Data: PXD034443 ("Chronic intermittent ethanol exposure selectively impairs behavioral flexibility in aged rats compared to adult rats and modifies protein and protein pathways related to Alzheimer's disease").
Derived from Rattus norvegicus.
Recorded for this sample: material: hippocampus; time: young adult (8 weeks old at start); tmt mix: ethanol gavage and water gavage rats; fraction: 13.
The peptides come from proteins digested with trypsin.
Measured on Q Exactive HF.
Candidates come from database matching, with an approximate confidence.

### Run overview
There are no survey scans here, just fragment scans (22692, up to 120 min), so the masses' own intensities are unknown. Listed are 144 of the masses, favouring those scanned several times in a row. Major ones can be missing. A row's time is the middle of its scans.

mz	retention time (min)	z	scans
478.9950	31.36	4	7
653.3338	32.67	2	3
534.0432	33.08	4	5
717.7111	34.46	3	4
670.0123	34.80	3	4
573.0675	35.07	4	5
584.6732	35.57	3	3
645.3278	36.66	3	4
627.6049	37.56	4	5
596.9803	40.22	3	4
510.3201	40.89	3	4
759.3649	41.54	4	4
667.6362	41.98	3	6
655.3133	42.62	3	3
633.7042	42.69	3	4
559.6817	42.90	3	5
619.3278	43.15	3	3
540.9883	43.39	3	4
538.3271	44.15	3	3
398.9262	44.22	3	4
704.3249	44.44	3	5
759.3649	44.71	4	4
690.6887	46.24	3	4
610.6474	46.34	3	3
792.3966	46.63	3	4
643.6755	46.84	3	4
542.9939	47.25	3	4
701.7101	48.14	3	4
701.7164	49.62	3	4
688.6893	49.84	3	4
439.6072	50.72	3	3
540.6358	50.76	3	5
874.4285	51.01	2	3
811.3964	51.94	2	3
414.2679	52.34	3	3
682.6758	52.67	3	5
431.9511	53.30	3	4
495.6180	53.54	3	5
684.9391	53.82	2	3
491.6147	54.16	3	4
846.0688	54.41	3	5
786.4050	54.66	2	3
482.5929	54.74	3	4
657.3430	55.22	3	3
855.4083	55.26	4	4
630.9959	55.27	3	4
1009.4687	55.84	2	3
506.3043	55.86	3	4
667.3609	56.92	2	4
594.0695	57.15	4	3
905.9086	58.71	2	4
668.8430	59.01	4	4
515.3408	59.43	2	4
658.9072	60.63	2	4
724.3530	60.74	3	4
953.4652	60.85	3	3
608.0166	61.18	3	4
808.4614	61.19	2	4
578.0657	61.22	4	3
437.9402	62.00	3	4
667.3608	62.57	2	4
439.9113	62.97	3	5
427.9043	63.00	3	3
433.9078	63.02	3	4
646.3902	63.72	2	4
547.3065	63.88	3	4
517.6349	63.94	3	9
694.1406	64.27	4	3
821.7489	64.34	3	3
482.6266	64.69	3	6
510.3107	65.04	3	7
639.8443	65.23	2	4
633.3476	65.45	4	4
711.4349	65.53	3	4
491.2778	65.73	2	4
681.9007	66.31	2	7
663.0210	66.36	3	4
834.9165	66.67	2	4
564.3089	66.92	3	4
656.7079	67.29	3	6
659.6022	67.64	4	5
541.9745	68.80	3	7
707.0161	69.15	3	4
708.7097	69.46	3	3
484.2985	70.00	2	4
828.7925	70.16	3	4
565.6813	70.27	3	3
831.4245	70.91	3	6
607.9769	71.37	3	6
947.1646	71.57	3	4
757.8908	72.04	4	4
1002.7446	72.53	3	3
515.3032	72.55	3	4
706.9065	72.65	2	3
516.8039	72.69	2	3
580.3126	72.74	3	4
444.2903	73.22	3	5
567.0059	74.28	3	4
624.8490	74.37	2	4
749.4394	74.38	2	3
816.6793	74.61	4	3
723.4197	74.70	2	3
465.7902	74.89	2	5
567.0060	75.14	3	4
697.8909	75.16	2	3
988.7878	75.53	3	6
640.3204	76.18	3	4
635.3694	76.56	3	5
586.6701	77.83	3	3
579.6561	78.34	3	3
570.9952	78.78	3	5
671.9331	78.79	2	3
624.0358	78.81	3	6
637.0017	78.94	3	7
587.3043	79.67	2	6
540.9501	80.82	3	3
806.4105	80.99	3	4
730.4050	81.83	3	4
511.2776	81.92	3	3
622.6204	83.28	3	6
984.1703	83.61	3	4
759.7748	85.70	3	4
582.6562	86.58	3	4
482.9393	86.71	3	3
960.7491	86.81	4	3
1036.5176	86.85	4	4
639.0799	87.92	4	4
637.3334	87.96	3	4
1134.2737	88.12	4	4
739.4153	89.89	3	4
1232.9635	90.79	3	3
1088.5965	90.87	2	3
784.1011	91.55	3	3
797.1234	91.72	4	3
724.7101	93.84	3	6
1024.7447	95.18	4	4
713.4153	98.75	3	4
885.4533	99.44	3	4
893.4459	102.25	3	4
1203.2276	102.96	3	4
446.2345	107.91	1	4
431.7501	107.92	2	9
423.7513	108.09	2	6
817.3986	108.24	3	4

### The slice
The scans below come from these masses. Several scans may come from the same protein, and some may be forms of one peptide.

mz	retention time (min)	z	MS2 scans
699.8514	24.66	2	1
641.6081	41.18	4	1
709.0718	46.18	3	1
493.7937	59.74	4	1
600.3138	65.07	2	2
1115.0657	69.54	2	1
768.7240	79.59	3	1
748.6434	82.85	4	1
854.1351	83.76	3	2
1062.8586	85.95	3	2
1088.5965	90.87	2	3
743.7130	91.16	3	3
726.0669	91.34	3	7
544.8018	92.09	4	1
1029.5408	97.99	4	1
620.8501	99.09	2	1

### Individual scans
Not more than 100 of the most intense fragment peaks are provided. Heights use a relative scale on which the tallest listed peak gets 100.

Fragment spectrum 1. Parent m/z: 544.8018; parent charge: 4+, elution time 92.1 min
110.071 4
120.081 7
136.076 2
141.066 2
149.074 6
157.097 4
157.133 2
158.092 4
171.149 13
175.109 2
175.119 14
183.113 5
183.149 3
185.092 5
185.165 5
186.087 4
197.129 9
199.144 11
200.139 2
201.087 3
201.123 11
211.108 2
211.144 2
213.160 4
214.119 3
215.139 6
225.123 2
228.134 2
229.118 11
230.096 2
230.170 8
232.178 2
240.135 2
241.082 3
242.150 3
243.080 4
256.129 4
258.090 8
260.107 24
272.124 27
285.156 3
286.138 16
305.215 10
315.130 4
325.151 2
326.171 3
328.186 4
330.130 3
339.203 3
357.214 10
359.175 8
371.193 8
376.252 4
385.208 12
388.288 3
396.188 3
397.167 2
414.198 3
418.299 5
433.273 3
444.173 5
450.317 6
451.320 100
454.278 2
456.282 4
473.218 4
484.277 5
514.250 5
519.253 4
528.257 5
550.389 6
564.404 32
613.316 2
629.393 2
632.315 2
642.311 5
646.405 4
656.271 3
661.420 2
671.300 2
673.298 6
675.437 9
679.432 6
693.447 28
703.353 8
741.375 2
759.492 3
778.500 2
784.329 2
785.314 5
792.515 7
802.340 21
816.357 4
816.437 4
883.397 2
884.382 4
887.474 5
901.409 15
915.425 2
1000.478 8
Top candidate: MQVNAEEVVVGDLVEIK(+304.21) - firm
Explained peaks: {"y(1)": 451.320, "y(2)": 564.404, "y(3)": 693.447, "y(4)": 792.515, "b(2)": 260.107, "b(3)": 359.175, "b(4)": 473.218, "b(6)": 673.298, "b(7)": 802.340, "b(8)": 901.409, "b(9)": 1000.478, "y(3)-18": 675.437, "y(9)-18^2": 629.393, "b(2)-17": 243.080, "b(6)-17": 656.271, "b(7)-18": 784.329, "b(7)-17": 785.314, "b(8)-18": 883.397, "b(8)-17": 884.382, "VG internal": 157.097, "NA-28 internal": 158.092, "VV-28 internal": 171.149, "LV-28 internal": 185.165, "NA internal": 186.087, "VV internal": 199.144, "QV-28 internal": 200.139, "AE internal": 201.087, "EV-28 internal": 201.123, "EV-18 internal": 211.108, "LV internal": 213.160, "VN internal": 214.119, "QV internal": 228.134, "EV internal": 229.118, "VGD internal": 272.124, "VNA internal": 285.156, "GDL internal": 286.138, "NAE internal": 315.130, "EVV internal": 328.186, "AEE internal": 330.130, "VVGD internal": 371.193, "VGDL internal": 385.208, "VNAE internal": 414.198, "NAEE internal": 444.173, "whole tag": 305.215}

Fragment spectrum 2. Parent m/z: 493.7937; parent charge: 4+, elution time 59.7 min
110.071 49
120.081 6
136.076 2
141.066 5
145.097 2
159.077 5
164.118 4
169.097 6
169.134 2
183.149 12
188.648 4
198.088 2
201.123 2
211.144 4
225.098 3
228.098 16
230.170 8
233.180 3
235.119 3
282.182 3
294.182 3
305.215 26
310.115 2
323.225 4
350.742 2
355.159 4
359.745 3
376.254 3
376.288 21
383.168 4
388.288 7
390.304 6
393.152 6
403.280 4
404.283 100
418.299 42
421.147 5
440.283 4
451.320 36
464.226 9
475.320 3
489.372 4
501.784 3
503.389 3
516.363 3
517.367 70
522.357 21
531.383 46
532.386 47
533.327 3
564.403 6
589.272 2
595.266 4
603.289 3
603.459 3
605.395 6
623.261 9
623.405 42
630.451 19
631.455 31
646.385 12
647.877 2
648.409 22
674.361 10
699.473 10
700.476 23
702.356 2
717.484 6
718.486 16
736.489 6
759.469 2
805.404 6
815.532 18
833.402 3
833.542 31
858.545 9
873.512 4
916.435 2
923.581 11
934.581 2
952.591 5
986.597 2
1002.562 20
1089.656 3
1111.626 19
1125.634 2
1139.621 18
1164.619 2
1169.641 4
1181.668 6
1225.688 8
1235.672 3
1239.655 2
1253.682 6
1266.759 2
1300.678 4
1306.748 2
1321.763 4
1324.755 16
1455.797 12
Top candidate: (+304.21)-VIMVT(-18.01)GDHPITAK(+304.21) - fair; alternatively (+304.21)-VIMVTGD(-18.01)HPITAK(+304.21) - speculative
These differ only in where the modification sits.
Explained peaks under the best match: {"y(1)": 451.320, "y(2)": 522.357, "y(3)": 623.405, "y(4)": 736.489, "y(5)": 833.542, "y(9)": 1225.688, "y(10)": 1324.755, "y(11)": 1455.797, "b(1)": 404.283, "b(2)": 517.367, "b(3)": 648.409, "b(7)": 1002.562, "b(8)": 1139.621, "y(3)-18": 605.395, "y(4)-18": 718.486, "y(4)-18^2": 359.745, "y(5)-18": 815.532, "y(6)-18": 952.591, "y(10)-18": 1306.748, "a(1)": 376.288, "a(2)": 489.372, "a(8)": 1111.626, "T(-18.01)G internal": 141.066, "PI-28 internal": 183.149, "PI internal": 211.144, "HP internal": 235.119, "GDH internal": 310.115, "VT(-18.01)GD internal": 355.159, "T(-18.01)GDH internal": 393.152, "H immonium": 110.071, "whole tag": 305.215}

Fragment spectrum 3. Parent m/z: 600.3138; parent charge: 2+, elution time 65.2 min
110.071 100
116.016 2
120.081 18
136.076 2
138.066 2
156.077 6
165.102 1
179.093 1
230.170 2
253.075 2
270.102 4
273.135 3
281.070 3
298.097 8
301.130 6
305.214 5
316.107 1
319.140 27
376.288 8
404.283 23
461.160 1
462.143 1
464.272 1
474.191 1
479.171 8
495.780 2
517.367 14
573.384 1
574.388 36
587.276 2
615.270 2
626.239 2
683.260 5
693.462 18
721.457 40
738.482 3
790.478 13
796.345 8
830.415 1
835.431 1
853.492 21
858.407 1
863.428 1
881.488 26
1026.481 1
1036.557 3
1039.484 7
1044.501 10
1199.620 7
Top candidate: (+304.21)-VLGFC(+57.02)HY - firm
Explained peaks: {"y(2)": 319.140, "y(3)": 479.171, "y(4)": 626.239, "y(5)": 683.260, "y(6)": 796.345, "b(1)": 404.283, "b(2)": 517.367, "b(3)": 574.388, "b(4)": 721.457, "b(5)": 881.488, "y(2)-18": 301.130, "y(3)-18": 461.160, "a(1)": 376.288, "a(4)": 693.462, "a(5)": 853.492, "precursor": 1199.620, "C(+57.02)H-28 internal": 270.102, "C(+57.02)H internal": 298.097, "H immonium": 110.071, "F immonium": 120.081, "Y immonium": 136.076, "whole tag": 305.214}

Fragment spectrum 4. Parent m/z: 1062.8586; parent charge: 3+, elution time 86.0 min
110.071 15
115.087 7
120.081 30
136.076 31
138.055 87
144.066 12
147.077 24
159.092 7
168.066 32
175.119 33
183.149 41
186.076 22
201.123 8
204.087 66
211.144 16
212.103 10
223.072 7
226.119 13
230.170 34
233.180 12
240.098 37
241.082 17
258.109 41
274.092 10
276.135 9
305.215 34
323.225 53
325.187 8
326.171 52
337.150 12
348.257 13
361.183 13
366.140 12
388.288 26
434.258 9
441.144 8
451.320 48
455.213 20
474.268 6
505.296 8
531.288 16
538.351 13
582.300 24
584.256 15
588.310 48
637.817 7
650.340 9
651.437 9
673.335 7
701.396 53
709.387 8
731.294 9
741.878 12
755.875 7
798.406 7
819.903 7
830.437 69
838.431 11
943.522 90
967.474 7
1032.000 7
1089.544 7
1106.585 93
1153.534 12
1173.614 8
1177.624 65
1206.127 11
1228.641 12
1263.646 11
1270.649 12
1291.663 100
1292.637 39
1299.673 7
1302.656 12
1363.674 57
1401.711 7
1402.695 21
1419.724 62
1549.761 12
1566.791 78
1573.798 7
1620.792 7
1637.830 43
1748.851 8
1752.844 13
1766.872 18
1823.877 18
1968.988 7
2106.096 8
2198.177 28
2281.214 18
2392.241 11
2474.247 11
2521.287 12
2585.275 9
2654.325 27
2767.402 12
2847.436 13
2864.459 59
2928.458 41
Top candidate: EQPLDEEM(+15.99)K(+304.21)EAFQNAYLELGGLGER - firm
Explained peaks: {"y(1)": 175.119, "y(3)": 361.183, "y(4)": 474.268, "y(5)": 531.288, "y(6)": 588.310, "y(7)": 701.396, "y(8)": 830.437, "y(9)": 943.522, "y(10)": 1106.585, "y(11)": 1177.624, "y(12)": 1291.663, "y(13)": 1419.724, "y(14)": 1566.791, "y(15)": 1637.830, "y(16)": 1766.872, "y(18)^2": 1173.614, "y(20)^2": 1302.656, "b(2)": 258.109, "y(12)-17^2": 637.817, "y(13)-18": 1401.711, "y(16)-18": 1748.851, "y(20)-64^2": 1270.649, "b(2)-18": 240.098, "b(2)-17": 241.082, "b(3)-18": 337.150, "b(9)-18": 1402.695, "b(15)-18^2": 1032.000, "PL-28 internal": 183.149, "PL internal": 211.144, "QP internal": 226.119, "FQ internal": 276.135, "PLD internal": 326.171, "PLDE internal": 455.213, "PLDEE internal": 584.256, "EM(+15.99)K(+304.21) internal": 709.387, "PLDEEM(+15.99) internal": 731.294, "EEM(+15.99)K(+304.21) internal": 838.431, "F immonium": 120.081, "Y immonium": 136.076, "whole tag": 305.215}

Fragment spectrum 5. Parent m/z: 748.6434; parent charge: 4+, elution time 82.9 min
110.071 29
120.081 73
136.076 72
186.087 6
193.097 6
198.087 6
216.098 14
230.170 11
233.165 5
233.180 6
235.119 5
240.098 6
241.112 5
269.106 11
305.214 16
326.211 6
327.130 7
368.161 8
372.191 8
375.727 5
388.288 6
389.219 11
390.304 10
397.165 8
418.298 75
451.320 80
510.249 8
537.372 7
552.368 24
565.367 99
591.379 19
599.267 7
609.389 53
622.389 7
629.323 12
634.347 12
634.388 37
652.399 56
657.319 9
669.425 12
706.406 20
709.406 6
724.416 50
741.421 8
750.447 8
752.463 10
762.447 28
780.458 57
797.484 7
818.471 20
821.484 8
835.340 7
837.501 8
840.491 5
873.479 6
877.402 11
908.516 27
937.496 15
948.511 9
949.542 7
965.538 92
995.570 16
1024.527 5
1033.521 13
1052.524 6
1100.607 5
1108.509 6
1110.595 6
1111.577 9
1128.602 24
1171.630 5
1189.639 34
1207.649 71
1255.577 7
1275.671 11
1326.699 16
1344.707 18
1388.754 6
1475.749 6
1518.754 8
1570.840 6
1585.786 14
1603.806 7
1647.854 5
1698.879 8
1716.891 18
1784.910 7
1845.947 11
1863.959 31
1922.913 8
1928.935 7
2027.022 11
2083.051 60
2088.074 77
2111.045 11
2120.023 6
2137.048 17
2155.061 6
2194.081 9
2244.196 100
Top candidate: (+304.21)-LFSQQGYFLQMHPDGTIDGTK(+304.21) - firm
Explained peaks: {"y(1)": 451.320, "y(2)": 552.368, "y(3)": 609.389, "y(4)": 724.416, "y(5)": 837.501, "y(7)": 995.570, "y(8)": 1110.595, "y(9)": 1207.649, "y(10)": 1344.707, "y(11)": 1475.749, "y(12)": 1603.806, "y(13)": 1716.891, "y(14)": 1863.959, "y(15)": 2027.022, "b(1)": 418.298, "b(2)": 565.367, "b(3)": 652.399, "b(4)": 780.458, "b(5)": 908.516, "b(6)": 965.538, "b(7)": 1128.602, "b(8)": 1275.671, "b(9)": 1388.754, "b(11)": 1647.854, "b(12)": 1784.910, "b(16)": 2155.061, "y(3)-18": 591.379, "y(4)-18": 706.406, "y(9)-18": 1189.639, "y(10)-18": 1326.699, "y(12)-18": 1585.786, "y(13)-18": 1698.879, "y(14)-18": 1845.947, "y(16)-18^2": 1033.521, "y(17)-18": 2194.081, "b(3)-18": 634.388, "b(4)-18": 762.447, "b(6)-17": 948.511, "b(7)-17": 1111.577, "b(16)-18": 2137.048, "a(1)": 390.304, "a(2)": 537.372, "a(4)": 752.463, "a(7)": 1100.607, "QG internal": 186.087, "SQ-18 internal": 198.087, "SQ internal": 216.098, "HP internal": 235.119, "MH-28 internal": 241.112, "MH internal": 269.106, "GYF internal": 368.161, "FLQ internal": 389.219, "QMH internal": 397.165, "LQMH internal": 510.249, "PDGTID internal": 599.267, "H immonium": 110.071, "F immonium": 120.081, "Y immonium": 136.076, "whole tag": 305.214}

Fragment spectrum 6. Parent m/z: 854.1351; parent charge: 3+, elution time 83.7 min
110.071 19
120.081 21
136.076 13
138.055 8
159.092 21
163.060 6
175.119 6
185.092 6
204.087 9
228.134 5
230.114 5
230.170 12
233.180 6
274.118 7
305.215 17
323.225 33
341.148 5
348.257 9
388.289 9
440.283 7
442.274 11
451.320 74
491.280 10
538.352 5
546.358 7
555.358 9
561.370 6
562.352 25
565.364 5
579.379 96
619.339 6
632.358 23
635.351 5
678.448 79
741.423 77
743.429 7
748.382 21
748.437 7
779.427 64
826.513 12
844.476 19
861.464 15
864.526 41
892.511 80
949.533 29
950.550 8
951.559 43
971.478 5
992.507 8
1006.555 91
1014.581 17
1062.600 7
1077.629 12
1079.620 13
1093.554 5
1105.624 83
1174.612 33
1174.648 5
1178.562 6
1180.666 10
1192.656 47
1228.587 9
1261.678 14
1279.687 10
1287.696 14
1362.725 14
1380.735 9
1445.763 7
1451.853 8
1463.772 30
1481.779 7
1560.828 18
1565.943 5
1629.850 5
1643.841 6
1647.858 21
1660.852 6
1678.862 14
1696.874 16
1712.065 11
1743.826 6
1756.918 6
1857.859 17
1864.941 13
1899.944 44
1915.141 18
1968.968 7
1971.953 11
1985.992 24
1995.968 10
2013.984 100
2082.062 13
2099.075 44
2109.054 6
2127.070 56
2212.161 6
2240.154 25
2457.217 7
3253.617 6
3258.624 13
Top candidate: (+304.21)-PTEFIGGVSSTTQSWVQK(+304.21) - firm
Explained peaks: {"y(1)": 451.320, "y(2)": 579.379, "y(3)": 678.448, "y(4)": 864.526, "y(5)": 951.559, "y(6)": 1079.620, "y(7)": 1180.666, "b(3)": 632.358, "b(4)": 779.427, "b(5)": 892.511, "b(6)": 949.533, "b(7)": 1006.555, "b(8)": 1105.624, "b(9)": 1192.656, "b(10)": 1279.687, "b(11)": 1380.735, "b(12)": 1481.779, "b(14)": 1696.874, "y(2)-18": 561.370, "y(2)-17": 562.352, "y(6)-17": 1062.600, "b(9)-18": 1174.648, "b(10)-18": 1261.678, "b(11)-18": 1362.725, "b(12)-18": 1463.772, "b(14)-18": 1678.862, "b(15)-18": 1864.941, "a(8)": 1077.629, "VQ internal": 228.134, "TQ internal": 230.114, "SW internal": 274.118, "F immonium": 120.081, "W immonium": 159.092, "whole tag": 305.215}

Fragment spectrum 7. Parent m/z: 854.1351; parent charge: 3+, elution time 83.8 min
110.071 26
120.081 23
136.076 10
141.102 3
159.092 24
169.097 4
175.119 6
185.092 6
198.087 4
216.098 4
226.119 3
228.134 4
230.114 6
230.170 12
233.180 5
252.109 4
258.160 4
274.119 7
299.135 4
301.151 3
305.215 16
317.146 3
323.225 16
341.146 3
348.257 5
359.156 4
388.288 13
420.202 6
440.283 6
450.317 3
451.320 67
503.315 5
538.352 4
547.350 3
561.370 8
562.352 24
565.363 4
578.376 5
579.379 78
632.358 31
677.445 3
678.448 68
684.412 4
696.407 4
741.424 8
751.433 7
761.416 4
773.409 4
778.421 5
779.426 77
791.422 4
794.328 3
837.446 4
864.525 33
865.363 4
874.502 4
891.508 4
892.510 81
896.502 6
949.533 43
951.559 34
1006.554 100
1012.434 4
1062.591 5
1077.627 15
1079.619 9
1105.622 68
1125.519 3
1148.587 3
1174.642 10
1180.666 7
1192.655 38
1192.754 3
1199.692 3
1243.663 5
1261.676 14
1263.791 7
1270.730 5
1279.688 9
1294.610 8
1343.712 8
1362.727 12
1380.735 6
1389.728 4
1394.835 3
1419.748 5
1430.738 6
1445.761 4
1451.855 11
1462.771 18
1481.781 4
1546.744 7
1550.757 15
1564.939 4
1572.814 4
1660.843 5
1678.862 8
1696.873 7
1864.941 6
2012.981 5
The same precursor as scan 6 and at about the same time. Shared peaks include that scan's b(14), y(1), y(2), y(3), y(4), y(5), y(6) and y(7).
Top candidate: (+304.21)-PTEFIGGVSSTTQSWVQK(+304.21) - firm
Explained peaks: {"y(1)": 451.320, "y(2)": 579.379, "y(3)": 678.448, "y(4)": 864.525, "y(5)": 951.559, "y(6)": 1079.619, "y(7)": 1180.666, "b(2)": 503.315, "b(3)": 632.358, "b(4)": 779.426, "b(5)": 892.510, "b(6)": 949.533, "b(7)": 1006.554, "b(8)": 1105.622, "b(9)": 1192.655, "b(10)": 1279.688, "b(11)": 1380.735, "b(12)": 1481.781, "b(14)": 1696.873, "y(2)-18": 561.370, "y(2)-17": 562.352, "y(6)-17": 1062.591, "b(4)-18": 761.416, "b(5)-18": 874.502, "b(9)-18": 1174.642, "b(10)-18": 1261.676, "b(11)-18": 1362.727, "b(14)-18": 1678.862, "b(15)-18": 1864.941, "a(4)": 751.433, "a(8)": 1077.627, "QS-18 internal": 198.087, "QS internal": 216.098, "VQ internal": 228.134, "TQ internal": 230.114, "SW internal": 274.119, "TQS-18 internal": 299.135, "GGVS internal": 301.151, "TQS internal": 317.146, "F immonium": 120.081, "W immonium": 159.092, "whole tag": 305.215}

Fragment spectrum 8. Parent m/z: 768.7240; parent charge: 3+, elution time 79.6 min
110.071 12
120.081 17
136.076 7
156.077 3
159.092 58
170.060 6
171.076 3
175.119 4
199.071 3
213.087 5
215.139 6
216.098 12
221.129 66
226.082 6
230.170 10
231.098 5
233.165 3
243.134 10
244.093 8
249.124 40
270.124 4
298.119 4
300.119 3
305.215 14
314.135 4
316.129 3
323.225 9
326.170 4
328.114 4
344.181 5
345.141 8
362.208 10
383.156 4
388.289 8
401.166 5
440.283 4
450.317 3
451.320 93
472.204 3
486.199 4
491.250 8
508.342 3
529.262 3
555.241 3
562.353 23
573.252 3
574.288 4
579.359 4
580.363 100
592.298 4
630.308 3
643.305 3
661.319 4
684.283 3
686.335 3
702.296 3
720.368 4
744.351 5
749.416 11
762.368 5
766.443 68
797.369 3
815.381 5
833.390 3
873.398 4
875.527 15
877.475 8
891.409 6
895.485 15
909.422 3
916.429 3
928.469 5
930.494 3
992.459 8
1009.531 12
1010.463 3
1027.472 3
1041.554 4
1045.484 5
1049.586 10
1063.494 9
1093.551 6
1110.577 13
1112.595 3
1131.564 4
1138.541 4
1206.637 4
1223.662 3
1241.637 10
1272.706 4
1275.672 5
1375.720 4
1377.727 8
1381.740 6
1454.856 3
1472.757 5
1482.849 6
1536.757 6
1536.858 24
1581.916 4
Top candidate: TFLETSTETALTNEWEK(+304.21) - firm
Explained peaks: {"y(1)": 451.320, "y(2)": 580.363, "y(3)": 766.443, "y(4)": 895.485, "y(5)": 1009.531, "y(6)": 1110.577, "y(7)": 1223.662, "b(2)": 249.124, "b(3)": 362.208, "b(4)": 491.250, "b(5)": 592.298, "b(8)": 909.422, "b(9)": 1010.463, "y(2)-18": 562.353, "y(3)-17": 749.416, "y(4)-18": 877.475, "y(6)-17": 1093.551, "y(7)-17": 1206.637, "y(9)-18": 1377.727, "b(5)-18": 574.288, "b(6)-18": 661.319, "b(7)-18": 762.368, "b(8)-18": 891.409, "b(9)-18": 992.459, "b(10)-18": 1063.494, "a(2)": 221.129, "ET-18 internal": 213.087, "LT internal": 215.139, "TN internal": 216.098, "NE-18 internal": 226.082, "ET internal": 231.098, "LE internal": 243.134, "NE internal": 244.093, "EW-18 internal": 298.119, "EW internal": 316.129, "LET-18 internal": 326.170, "LET internal": 344.181, "TNE internal": 345.141, "F immonium": 120.081, "W immonium": 159.092, "whole tag": 305.215}

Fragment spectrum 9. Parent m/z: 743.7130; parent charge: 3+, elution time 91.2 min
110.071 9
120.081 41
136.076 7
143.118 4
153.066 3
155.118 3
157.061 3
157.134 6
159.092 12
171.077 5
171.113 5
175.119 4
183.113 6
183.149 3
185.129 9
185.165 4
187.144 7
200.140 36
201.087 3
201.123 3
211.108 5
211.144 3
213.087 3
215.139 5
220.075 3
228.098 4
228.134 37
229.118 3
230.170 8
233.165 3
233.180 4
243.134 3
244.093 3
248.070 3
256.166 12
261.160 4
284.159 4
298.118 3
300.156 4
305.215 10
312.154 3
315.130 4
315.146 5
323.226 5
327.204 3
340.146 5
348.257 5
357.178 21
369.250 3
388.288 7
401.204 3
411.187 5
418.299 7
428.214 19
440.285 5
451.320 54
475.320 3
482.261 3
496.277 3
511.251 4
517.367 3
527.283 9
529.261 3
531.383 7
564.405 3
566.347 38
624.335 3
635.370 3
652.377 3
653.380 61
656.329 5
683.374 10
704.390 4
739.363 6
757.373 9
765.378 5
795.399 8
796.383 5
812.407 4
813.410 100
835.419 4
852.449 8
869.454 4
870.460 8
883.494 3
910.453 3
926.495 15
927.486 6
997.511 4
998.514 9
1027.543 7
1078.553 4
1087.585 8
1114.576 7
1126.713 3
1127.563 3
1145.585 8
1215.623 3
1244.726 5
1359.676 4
Top candidate: NLEAVETLGSTSTIC(+57.02)SDK(+304.21) - firm
Explained peaks: {"y(1)": 451.320, "y(2)": 566.347, "y(3)": 653.380, "y(4)": 813.410, "y(5)": 926.495, "y(6)": 1027.543, "y(7)": 1114.576, "y(8)": 1215.623, "y(10)": 1359.676, "b(2)": 228.134, "b(3)": 357.178, "b(4)": 428.214, "b(5)": 527.283, "b(6)": 656.329, "b(7)": 757.373, "b(8)": 870.460, "b(9)": 927.486, "y(3)-18": 635.370, "y(4)-18": 795.399, "y(4)-17": 796.383, "b(2)-17": 211.108, "b(4)-17": 411.187, "b(7)-18": 739.363, "b(8)-18": 852.449, "b(9)-17": 910.453, "a(2)": 200.140, "AV-28 internal": 143.118, "AV internal": 171.113, "TL-28 internal": 187.144, "EA internal": 201.087, "VE-28 internal": 201.123, "TL internal": 215.139, "C(+57.02)S-28 internal": 220.075, "VE internal": 229.118, "LE internal": 243.134, "C(+57.02)S internal": 248.070, "EAV internal": 300.156, "AVET internal": 401.204, "whole tag": 305.215}

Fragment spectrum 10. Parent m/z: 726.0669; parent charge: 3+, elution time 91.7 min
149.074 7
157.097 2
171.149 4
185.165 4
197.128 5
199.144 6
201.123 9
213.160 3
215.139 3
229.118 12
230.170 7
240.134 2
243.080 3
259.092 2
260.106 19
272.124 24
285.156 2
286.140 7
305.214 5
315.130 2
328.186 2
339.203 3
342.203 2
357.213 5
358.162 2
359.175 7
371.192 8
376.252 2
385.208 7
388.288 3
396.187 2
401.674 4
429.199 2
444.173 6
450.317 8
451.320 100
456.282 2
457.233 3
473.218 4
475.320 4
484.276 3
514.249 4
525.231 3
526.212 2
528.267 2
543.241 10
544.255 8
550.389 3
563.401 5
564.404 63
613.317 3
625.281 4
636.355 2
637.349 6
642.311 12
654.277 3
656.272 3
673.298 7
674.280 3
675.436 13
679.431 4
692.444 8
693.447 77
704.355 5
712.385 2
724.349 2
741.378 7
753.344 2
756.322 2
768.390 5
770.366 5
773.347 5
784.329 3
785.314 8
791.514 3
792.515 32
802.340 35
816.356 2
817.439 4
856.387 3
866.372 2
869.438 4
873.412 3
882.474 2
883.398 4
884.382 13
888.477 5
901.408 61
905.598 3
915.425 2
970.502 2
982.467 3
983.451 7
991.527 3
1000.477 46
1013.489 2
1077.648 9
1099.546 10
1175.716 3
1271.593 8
Same neutral mass as scan 1, at another charge and at about the same time. Shared peaks include scan 1's b(6), b(7), b(8), b(9), y(1), y(2), y(3) and y(4).
Top candidate: MQVNAEEVVVGDLVEIK(+304.21) - firm
Explained peaks: {"y(1)": 451.320, "y(2)": 564.404, "y(3)": 693.447, "y(4)": 792.515, "y(5)": 905.598, "y(7)": 1077.648, "b(2)": 260.106, "b(3)": 359.175, "b(4)": 473.218, "b(5)": 544.255, "b(6)": 673.298, "b(7)": 802.340, "b(8)": 901.408, "b(9)": 1000.477, "b(10)": 1099.546, "b(12)": 1271.593, "y(3)-18": 675.436, "b(2)-17": 243.080, "b(6)-17": 656.272, "b(7)-18": 784.329, "b(7)-17": 785.314, "b(8)-18": 883.398, "b(8)-17": 884.382, "b(9)-18": 982.467, "b(9)-17": 983.451, "a(8)": 873.412, "VG internal": 157.097, "VV-28 internal": 171.149, "LV-28 internal": 185.165, "VV internal": 199.144, "EV-28 internal": 201.123, "LV internal": 213.160, "EV internal": 229.118, "EE internal": 259.092, "VGD internal": 272.124, "VNA internal": 285.156, "GDL internal": 286.140, "NAE internal": 315.130, "EVV internal": 328.186, "LVE internal": 342.203, "EEV internal": 358.162, "VVGD internal": 371.192, "VGDL internal": 385.208, "AEEV internal": 429.199, "NAEE internal": 444.173, "EEVV internal": 457.233, "whole tag": 305.214}

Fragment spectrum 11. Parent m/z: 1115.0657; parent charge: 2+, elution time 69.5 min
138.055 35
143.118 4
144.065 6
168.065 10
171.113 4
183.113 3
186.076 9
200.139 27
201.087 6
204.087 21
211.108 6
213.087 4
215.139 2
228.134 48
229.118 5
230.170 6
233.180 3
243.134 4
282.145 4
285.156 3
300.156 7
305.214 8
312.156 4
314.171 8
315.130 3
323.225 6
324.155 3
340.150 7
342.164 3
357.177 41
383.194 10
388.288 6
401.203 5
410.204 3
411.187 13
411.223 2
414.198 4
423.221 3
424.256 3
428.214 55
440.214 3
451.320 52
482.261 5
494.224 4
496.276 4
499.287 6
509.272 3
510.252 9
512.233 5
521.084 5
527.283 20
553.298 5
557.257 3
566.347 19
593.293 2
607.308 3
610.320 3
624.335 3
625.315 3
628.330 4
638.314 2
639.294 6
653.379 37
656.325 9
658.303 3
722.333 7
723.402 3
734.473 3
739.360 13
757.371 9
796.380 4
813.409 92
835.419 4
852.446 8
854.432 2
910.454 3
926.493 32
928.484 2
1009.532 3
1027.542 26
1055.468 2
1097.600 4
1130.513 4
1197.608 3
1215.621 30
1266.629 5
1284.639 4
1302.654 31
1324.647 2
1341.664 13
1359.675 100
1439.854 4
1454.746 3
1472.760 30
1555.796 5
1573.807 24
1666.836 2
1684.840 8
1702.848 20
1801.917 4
Same neutral mass as scan 9, at another charge, but 22 min earlier. Shared peaks include scan 9's y(1), y(2), y(3), y(4), y(5), y(6), y(8) and y(10).
Top candidate: NLEAVETLGSTSTIC(+57.02)SDK(+304.21) - firm
Explained peaks: {"y(1)": 451.320, "y(2)": 566.347, "y(3)": 653.379, "y(4)": 813.409, "y(5)": 926.493, "y(6)": 1027.542, "y(8)": 1215.621, "y(9)": 1302.654, "y(10)": 1359.675, "y(11)": 1472.760, "y(12)": 1573.807, "y(13)": 1702.848, "y(14)": 1801.917, "b(2)": 228.134, "b(3)": 357.177, "b(4)": 428.214, "b(5)": 527.283, "b(6)": 656.325, "b(7)": 757.371, "y(4)-17": 796.380, "y(6)-18": 1009.532, "y(8)-18": 1197.608, "y(9)-18": 1284.639, "y(10)-18": 1341.664, "y(11)-18": 1454.746, "y(12)-18": 1555.796, "y(13)-18": 1684.840, "b(2)-17": 211.108, "b(3)-17": 340.150, "b(4)-18": 410.204, "b(4)-17": 411.187, "b(5)-18": 509.272, "b(5)-17": 510.252, "b(6)-18": 638.314, "b(6)-17": 639.294, "b(7)-18": 739.360, "b(8)-18": 852.446, "b(9)-17": 910.454, "a(2)": 200.139, "a(5)": 499.287, "a(6)": 628.330, "AV-28 internal": 143.118, "AV internal": 171.113, "EA internal": 201.087, "TL internal": 215.139, "VE internal": 229.118, "LE internal": 243.134, "EAV-18 internal": 282.145, "EAV internal": 300.156, "LEA internal": 314.171, "AVET internal": 401.203, "whole tag": 305.214}

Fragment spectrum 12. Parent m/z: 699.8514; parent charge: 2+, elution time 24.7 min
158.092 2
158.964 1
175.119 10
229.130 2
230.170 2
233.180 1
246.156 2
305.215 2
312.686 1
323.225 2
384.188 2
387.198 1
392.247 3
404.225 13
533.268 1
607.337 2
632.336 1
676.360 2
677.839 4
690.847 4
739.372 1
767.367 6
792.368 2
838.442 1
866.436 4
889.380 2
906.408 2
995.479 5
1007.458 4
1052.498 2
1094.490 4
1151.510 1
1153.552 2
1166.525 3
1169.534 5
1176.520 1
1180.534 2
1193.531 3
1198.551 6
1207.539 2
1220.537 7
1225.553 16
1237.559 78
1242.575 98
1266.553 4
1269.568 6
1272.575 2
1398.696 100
Top candidate: (+304.21)-STNC(+57.02)VEGTAR - firm
Explained peaks: {"y(1)": 175.119, "y(2)": 246.156, "y(4)": 404.225, "y(5)": 533.268, "y(6)": 632.336, "y(7)": 792.368, "y(8)": 906.408, "y(9)": 1007.458, "b(1)": 392.247, "b(3)": 607.337, "b(4)": 767.367, "b(5)": 866.436, "b(6)": 995.479, "b(7)": 1052.498, "b(8)": 1153.552, "y(1)-17": 158.092, "y(2)-17": 229.130, "y(4)-17": 387.198, "y(8)-17": 889.380, "a(4)": 739.372, "a(5)": 838.442, "precursor-18^2": 690.847, "precursor": 1398.696, "whole tag": 305.215}

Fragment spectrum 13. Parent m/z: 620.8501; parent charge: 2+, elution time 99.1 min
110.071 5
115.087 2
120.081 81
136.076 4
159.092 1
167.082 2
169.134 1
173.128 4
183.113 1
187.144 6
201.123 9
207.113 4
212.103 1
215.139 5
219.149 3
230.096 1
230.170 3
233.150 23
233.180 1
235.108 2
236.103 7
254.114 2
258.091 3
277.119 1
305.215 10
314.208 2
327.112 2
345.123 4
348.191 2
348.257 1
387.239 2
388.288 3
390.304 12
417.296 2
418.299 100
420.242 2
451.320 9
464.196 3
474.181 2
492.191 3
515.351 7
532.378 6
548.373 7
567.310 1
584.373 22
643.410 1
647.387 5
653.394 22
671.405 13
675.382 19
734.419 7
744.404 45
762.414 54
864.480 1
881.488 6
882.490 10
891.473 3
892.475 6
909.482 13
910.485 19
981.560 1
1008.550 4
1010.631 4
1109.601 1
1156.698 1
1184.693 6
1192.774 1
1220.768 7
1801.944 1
Top candidate: (+304.21)-LPC(+57.02)SFVTL - firm
Explained peaks: {"y(2)": 233.150, "b(1)": 418.299, "b(2)": 515.351, "b(3)": 675.382, "b(4)": 762.414, "b(5)": 909.482, "b(6)": 1008.550, "b(7)": 1109.601, "y(2)-18": 215.139, "y(3)-18": 314.208, "b(4)-18": 744.404, "b(5)-18": 891.473, "a(1)": 390.304, "a(3)": 647.387, "a(4)": 734.419, "a(5)": 881.488, "VT-28 internal": 173.128, "VT-18 internal": 183.113, "VT internal": 201.123, "SF-28 internal": 207.113, "PC(+57.02)-28 internal": 230.096, "SF internal": 235.108, "PC(+57.02) internal": 258.091, "PC(+57.02)S-18 internal": 327.112, "PC(+57.02)S internal": 345.123, "FVT internal": 348.191, "PC(+57.02)SF internal": 492.191, "F immonium": 120.081, "whole tag": 305.215}

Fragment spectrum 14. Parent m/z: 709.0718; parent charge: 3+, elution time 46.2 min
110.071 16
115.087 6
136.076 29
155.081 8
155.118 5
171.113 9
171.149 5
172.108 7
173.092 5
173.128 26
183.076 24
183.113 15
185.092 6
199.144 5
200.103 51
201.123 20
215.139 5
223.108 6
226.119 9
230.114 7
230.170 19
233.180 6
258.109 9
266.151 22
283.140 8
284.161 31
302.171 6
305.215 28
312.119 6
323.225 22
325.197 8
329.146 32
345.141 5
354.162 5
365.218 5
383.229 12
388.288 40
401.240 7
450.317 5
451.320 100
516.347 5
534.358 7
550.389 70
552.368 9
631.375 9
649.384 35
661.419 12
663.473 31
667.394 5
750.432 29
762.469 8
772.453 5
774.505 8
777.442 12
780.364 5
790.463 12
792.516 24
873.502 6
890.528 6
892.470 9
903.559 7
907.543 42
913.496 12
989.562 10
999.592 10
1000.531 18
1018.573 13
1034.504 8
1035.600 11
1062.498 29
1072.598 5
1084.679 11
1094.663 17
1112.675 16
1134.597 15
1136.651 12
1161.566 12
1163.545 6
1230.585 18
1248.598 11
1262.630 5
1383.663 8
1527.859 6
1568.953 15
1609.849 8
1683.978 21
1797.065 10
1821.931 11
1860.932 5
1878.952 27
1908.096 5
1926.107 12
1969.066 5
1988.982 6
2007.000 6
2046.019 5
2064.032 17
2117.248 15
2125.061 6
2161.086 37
Top candidate: AQELDK(+304.21)TQDELVK(+304.21) - firm
Explained peaks: {"y(1)": 451.320, "y(2)": 550.389, "y(3)": 663.473, "y(4)": 792.516, "y(5)": 907.543, "y(6)": 1035.600, "y(7)": 1136.651, "y(8)": 1568.953, "y(9)": 1683.978, "y(10)": 1797.065, "y(11)": 1926.107, "b(2)": 200.103, "b(3)": 329.146, "b(6)": 989.562, "y(4)-18": 774.505, "y(6)-17": 1018.573, "y(11)-18": 1908.096, "b(2)-17": 183.076, "b(3)-17": 312.119, "b(7)-18": 1072.598, "a(2)": 172.108, "TQD internal": 345.141, "DK(+304.21)T-18 internal": 631.375, "DK(+304.21)T internal": 649.384, "LDK(+304.21) internal": 661.419, "LDK(+304.21)T internal": 762.469, "DK(+304.21)TQ internal": 777.442, "ELDK(+304.21) internal": 790.463, "whole tag": 305.215}

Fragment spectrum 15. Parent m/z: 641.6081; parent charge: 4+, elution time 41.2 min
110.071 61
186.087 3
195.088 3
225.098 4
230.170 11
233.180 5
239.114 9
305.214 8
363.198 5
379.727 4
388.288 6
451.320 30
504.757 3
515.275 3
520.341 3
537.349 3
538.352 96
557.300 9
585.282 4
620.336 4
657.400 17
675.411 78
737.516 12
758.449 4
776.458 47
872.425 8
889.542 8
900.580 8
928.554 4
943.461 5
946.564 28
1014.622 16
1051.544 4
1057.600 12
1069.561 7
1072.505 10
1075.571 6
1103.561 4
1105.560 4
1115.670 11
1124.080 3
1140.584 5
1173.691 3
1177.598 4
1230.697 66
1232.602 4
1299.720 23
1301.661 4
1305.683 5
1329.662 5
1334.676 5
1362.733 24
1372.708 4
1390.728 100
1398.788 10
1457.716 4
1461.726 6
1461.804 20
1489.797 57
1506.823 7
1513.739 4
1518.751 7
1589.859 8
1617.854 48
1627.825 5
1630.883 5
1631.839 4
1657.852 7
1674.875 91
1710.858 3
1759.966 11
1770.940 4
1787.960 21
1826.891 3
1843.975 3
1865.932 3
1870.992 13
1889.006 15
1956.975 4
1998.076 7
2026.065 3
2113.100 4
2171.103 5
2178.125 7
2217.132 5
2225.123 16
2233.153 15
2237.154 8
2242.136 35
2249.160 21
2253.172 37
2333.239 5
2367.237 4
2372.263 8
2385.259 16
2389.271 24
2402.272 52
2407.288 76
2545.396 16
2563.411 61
Top candidate: (+304.21)-K(+304.21)YNTDC(+57.02)VQGLTHSK(+304.21) - firm
Explained peaks: {"y(1)": 451.320, "y(2)": 538.352, "y(3)": 675.411, "y(4)": 776.458, "y(5)": 889.542, "y(6)": 946.564, "y(8)": 1173.691, "y(13)": 1826.891, "b(1)": 737.516, "b(2)": 900.580, "b(3)": 1014.622, "b(4)": 1115.670, "b(5)": 1230.697, "b(6)": 1390.728, "b(7)": 1489.797, "b(8)": 1617.854, "b(9)": 1674.875, "b(10)": 1787.960, "b(11)": 1889.006, "b(12)": 2026.065, "b(13)": 2113.100, "y(2)-18": 520.341, "y(3)-18": 657.400, "y(4)-18": 758.449, "y(4)-18^2": 379.727, "y(6)-18": 928.554, "y(7)-17": 1057.600, "b(6)-18": 1372.708, "b(9)-17": 1657.852, "b(10)-17": 1770.940, "b(11)-18": 1870.992, "a(6)": 1362.733, "a(7)": 1461.804, "a(8)": 1589.859, "a(10)": 1759.966, "a(12)": 1998.076, "precursor": 2563.411, "QG internal": 186.087, "HS internal": 225.098, "TH internal": 239.114, "H immonium": 110.071, "whole tag": 305.214}

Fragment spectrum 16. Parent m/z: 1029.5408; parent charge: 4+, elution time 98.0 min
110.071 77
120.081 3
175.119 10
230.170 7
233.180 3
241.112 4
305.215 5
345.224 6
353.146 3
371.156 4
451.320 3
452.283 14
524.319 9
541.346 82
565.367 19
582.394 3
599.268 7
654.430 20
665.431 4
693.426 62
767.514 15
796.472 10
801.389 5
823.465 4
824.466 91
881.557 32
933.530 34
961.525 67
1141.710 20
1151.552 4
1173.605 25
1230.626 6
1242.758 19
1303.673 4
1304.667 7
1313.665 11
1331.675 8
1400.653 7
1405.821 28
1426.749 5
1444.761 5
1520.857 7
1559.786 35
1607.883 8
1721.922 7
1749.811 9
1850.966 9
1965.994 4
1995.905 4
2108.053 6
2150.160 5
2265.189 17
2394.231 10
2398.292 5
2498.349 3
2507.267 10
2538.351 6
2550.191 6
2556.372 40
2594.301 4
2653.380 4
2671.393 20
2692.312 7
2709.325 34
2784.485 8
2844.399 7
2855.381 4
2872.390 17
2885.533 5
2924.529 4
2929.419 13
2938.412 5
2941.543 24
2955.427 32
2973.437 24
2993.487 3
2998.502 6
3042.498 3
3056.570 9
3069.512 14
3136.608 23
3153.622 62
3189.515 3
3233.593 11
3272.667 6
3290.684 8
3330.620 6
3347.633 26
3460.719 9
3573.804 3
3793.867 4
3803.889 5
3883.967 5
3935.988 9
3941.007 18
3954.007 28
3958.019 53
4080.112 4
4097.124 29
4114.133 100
Top candidate: (+304.21)-FLQMHPDGTIDGTK(+304.21)DENSDYTLFNLIPVGLR - firm
Explained peaks: {"y(1)": 175.119, "y(3)": 345.224, "y(5)": 541.346, "y(6)": 654.430, "y(7)": 767.514, "y(8)": 881.557, "y(10)": 1141.710, "y(11)": 1242.758, "y(12)": 1405.821, "y(13)": 1520.857, "y(14)": 1607.883, "y(15)": 1721.922, "y(16)": 1850.966, "y(17)": 1965.994, "y(18)": 2398.292, "y(20)": 2556.372, "y(21)": 2671.393, "y(22)": 2784.485, "y(23)": 2885.533, "b(1)": 452.283, "b(2)": 565.367, "b(3)": 693.426, "b(4)": 824.466, "b(5)": 961.525, "b(7)": 1173.605, "b(8)": 1230.626, "b(9)": 1331.675, "b(10)": 1444.761, "b(11)": 1559.786, "b(14)": 2150.160, "b(15)": 2265.189, "b(16)": 2394.231, "b(30)": 3941.007, "y(5)-17": 524.319, "y(20)-18": 2538.351, "y(21)-18": 2653.380, "y(24)-18": 2924.529, "y(26)-18": 3136.608, "b(9)-18": 1313.665, "b(10)-18": 1426.749, "b(19)-18": 2692.312, "b(20)-18": 2855.381, "b(22)-18": 3069.512, "b(24)-18": 3330.620, "a(3)": 665.431, "a(4)": 796.472, "a(5)": 933.530, "a(9)": 1303.673, "PDGT internal": 371.156, "PDGTID internal": 599.268, "H immonium": 110.071, "F immonium": 120.081, "whole tag": 305.215}

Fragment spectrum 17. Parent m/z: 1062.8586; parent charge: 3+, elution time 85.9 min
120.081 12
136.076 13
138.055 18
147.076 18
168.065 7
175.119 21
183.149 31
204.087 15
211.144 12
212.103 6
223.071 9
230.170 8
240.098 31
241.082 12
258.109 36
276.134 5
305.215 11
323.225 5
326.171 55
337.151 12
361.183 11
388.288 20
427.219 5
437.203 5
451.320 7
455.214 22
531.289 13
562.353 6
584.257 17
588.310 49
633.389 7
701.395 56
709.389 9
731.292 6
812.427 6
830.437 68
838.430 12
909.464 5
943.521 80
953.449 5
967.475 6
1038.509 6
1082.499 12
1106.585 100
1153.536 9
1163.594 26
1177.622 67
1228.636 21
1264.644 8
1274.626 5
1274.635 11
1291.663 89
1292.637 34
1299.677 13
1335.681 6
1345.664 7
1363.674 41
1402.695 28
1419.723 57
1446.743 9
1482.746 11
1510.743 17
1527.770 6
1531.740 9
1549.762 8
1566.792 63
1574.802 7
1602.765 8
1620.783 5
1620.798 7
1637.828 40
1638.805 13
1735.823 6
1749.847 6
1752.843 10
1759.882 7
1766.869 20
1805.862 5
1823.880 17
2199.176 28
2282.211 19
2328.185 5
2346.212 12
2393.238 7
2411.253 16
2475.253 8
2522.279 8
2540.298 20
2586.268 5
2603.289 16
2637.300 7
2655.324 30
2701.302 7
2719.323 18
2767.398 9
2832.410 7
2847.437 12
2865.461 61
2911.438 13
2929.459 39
Same precursor as scan 4 and at about the same time. The peaks in common include scan 4's y(9), y(10), y(11), y(12), y(13), y(14), y(15) and y(16).
Top candidate: EQPLDEEM(+15.99)K(+304.21)EAFQNAYLELGGLGER - firm
Explained peaks: {"y(1)": 175.119, "y(3)": 361.183, "y(5)": 531.289, "y(6)": 588.310, "y(7)": 701.395, "y(8)": 830.437, "y(9)": 943.521, "y(10)": 1106.585, "y(11)": 1177.622, "y(12)": 1291.663, "y(13)": 1419.723, "y(14)": 1566.792, "y(15)": 1637.828, "y(16)": 1766.869, "y(17)": 2199.176, "y(18)": 2346.212, "y(19)": 2475.253, "y(21)": 2719.323, "y(22)": 2832.410, "y(23)": 2929.459, "b(2)": 258.109, "b(11)": 1620.783, "y(8)-18": 812.427, "y(12)-17": 1274.635, "y(15)-17": 1620.798, "y(18)-64": 2282.211, "y(18)-18": 2328.185, "y(19)-64": 2411.253, "y(20)-64": 2540.298, "y(20)-18": 2586.268, "y(21)-64": 2655.324, "y(21)-18": 2701.302, "y(23)-64": 2865.461, "y(23)-18": 2911.438, "b(2)-18": 240.098, "b(2)-17": 241.082, "b(3)-18": 337.151, "b(9)-18": 1402.695, "b(10)-18": 1531.740, "b(11)-18": 1602.765, "b(12)-18": 1749.847, "PL-28 internal": 183.149, "PL internal": 211.144, "FQ internal": 276.134, "PLD internal": 326.171, "PLDE internal": 455.214, "K(+304.21)E internal": 562.353, "PLDEE internal": 584.257, "K(+304.21)EA internal": 633.389, "EM(+15.99)K(+304.21) internal": 709.389, "PLDEEM(+15.99) internal": 731.292, "EEM(+15.99)K(+304.21) internal": 838.430, "F immonium": 120.081, "Y immonium": 136.076, "whole tag": 305.215}

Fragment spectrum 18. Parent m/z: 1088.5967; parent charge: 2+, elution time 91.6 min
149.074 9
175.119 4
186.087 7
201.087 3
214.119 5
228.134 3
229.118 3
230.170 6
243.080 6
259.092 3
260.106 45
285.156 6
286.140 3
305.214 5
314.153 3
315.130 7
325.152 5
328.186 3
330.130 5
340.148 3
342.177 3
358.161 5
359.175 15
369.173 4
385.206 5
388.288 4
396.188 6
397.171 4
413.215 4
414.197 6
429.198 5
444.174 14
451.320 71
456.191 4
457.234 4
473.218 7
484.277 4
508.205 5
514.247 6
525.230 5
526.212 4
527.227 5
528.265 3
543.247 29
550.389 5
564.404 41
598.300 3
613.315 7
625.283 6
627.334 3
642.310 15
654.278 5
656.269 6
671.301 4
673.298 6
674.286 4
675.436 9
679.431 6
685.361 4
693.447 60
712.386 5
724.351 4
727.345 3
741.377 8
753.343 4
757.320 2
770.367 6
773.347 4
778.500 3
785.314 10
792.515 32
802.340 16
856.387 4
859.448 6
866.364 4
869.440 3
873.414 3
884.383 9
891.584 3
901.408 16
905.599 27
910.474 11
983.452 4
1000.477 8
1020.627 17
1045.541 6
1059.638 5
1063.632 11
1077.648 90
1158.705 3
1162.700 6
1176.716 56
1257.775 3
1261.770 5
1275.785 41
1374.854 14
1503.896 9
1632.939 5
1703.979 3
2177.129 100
The same neutral mass as scan 10, in a different charge state and at about the same time. Recurring here: that scan's b(8), b(9), y(1), y(2), y(3), y(4), y(5) and y(7).
Top candidate: MQVNAEEVVVGDLVEIK(+304.21) - firm
Explained peaks: {"y(1)": 451.320, "y(2)": 564.404, "y(3)": 693.447, "y(4)": 792.515, "y(5)": 905.599, "y(6)": 1020.627, "y(7)": 1077.648, "y(8)": 1176.716, "y(9)": 1275.785, "y(10)": 1374.854, "y(11)": 1503.896, "y(12)": 1632.939, "y(13)": 1703.979, "b(2)": 260.106, "b(3)": 359.175, "b(4)": 473.218, "b(6)": 673.298, "b(7)": 802.340, "b(8)": 901.408, "b(9)": 1000.477, "y(3)-18": 675.436, "y(7)-18": 1059.638, "y(8)-18": 1158.705, "y(9)-18": 1257.775, "b(2)-17": 243.080, "b(4)-17": 456.191, "b(5)-17": 527.227, "b(6)-17": 656.269, "b(7)-17": 785.314, "b(8)-17": 884.383, "b(9)-17": 983.452, "a(8)": 873.414, "NA internal": 186.087, "AE internal": 201.087, "VN internal": 214.119, "QV internal": 228.134, "EV internal": 229.118, "EE internal": 259.092, "VNA internal": 285.156, "GDL internal": 286.140, "NAE internal": 315.130, "EVV internal": 328.186, "AEE internal": 330.130, "EEV-18 internal": 340.148, "QVN internal": 342.177, "EEV internal": 358.161, "VGDL internal": 385.206, "QVNA internal": 413.215, "VNAE internal": 414.197, "AEEV internal": 429.198, "NAEE internal": 444.174, "whole tag": 305.214}

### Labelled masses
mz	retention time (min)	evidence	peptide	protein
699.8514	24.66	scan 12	(+304.21)-STNC(+57.02)VEGTAR	Atp1a3 (or a close relative)
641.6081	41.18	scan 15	(+304.21)-K(+304.21)YNTDC(+57.02)VQGLTHSK(+304.21)	Atp1a3
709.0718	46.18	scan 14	AQELDK(+304.21)TQDELVK(+304.21)	Epb41l3
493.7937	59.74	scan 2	(+304.21)-VIMVT(-18.01)GDHPITAK(+304.21) (site uncertain)	Atp1a3 (or a close relative)
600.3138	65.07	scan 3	(+304.21)-VLGFC(+57.02)HY	Atp1a3
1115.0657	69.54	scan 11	NLEAVETLGSTSTIC(+57.02)SDK(+304.21)	Atp1a3 (or a close relative)
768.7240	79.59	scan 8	TFLETSTETALTNEWEK(+304.21)	Epb41l3
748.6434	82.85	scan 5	(+304.21)-LFSQQGYFLQMHPDGTIDGTK(+304.21)	Fgf12
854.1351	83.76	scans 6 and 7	(+304.21)-PTEFIGGVSSTTQSWVQK(+304.21)	Epb41l3
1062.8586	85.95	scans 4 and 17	EQPLDEEM(+15.99)K(+304.21)EAFQNAYLELGGLGER	Atp1a3
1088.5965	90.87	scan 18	MQVNAEEVVVGDLVEIK(+304.21)	Atp1a3
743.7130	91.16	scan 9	NLEAVETLGSTSTIC(+57.02)SDK(+304.21)	Atp1a3 (or a close relative)
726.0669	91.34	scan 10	MQVNAEEVVVGDLVEIK(+304.21)	Atp1a3
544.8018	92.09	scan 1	MQVNAEEVVVGDLVEIK(+304.21)	Atp1a3
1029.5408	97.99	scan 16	(+304.21)-FLQMHPDGTIDGTK(+304.21)DENSDYTLFNLIPVGLR	Fgf12
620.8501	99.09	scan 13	(+304.21)-LPC(+57.02)SFVTL	Epb41l3

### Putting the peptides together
- Scans 1, 2, 3, 4, 9, 10, 11, 12, 15, 17 and 18: 7 peptides of Sodium/potassium-transporting ATPase subunit alpha-3 (Atp1a3, P06687). These scans cover residues 44-57, 168-184, 236-245, 350-367, 517-548 and 603-615 of its 1013 residues. 3 of the peptides could also come from a close relative.
- Scans 5 and 16: 2 peptides of Fibroblast growth factor 12 (Fgf12, P61150). These scans cover residues 77-114 of its 243 residues.
- Scans 6, 7, 8, 13 and 14: 4 peptides of Erythrocyte membrane protein band 4.1-like 3 (Epb41l3, A6KF70). These scans cover residues 221-228, 734-746, 757-773 and 824-841 of its 1105 residues.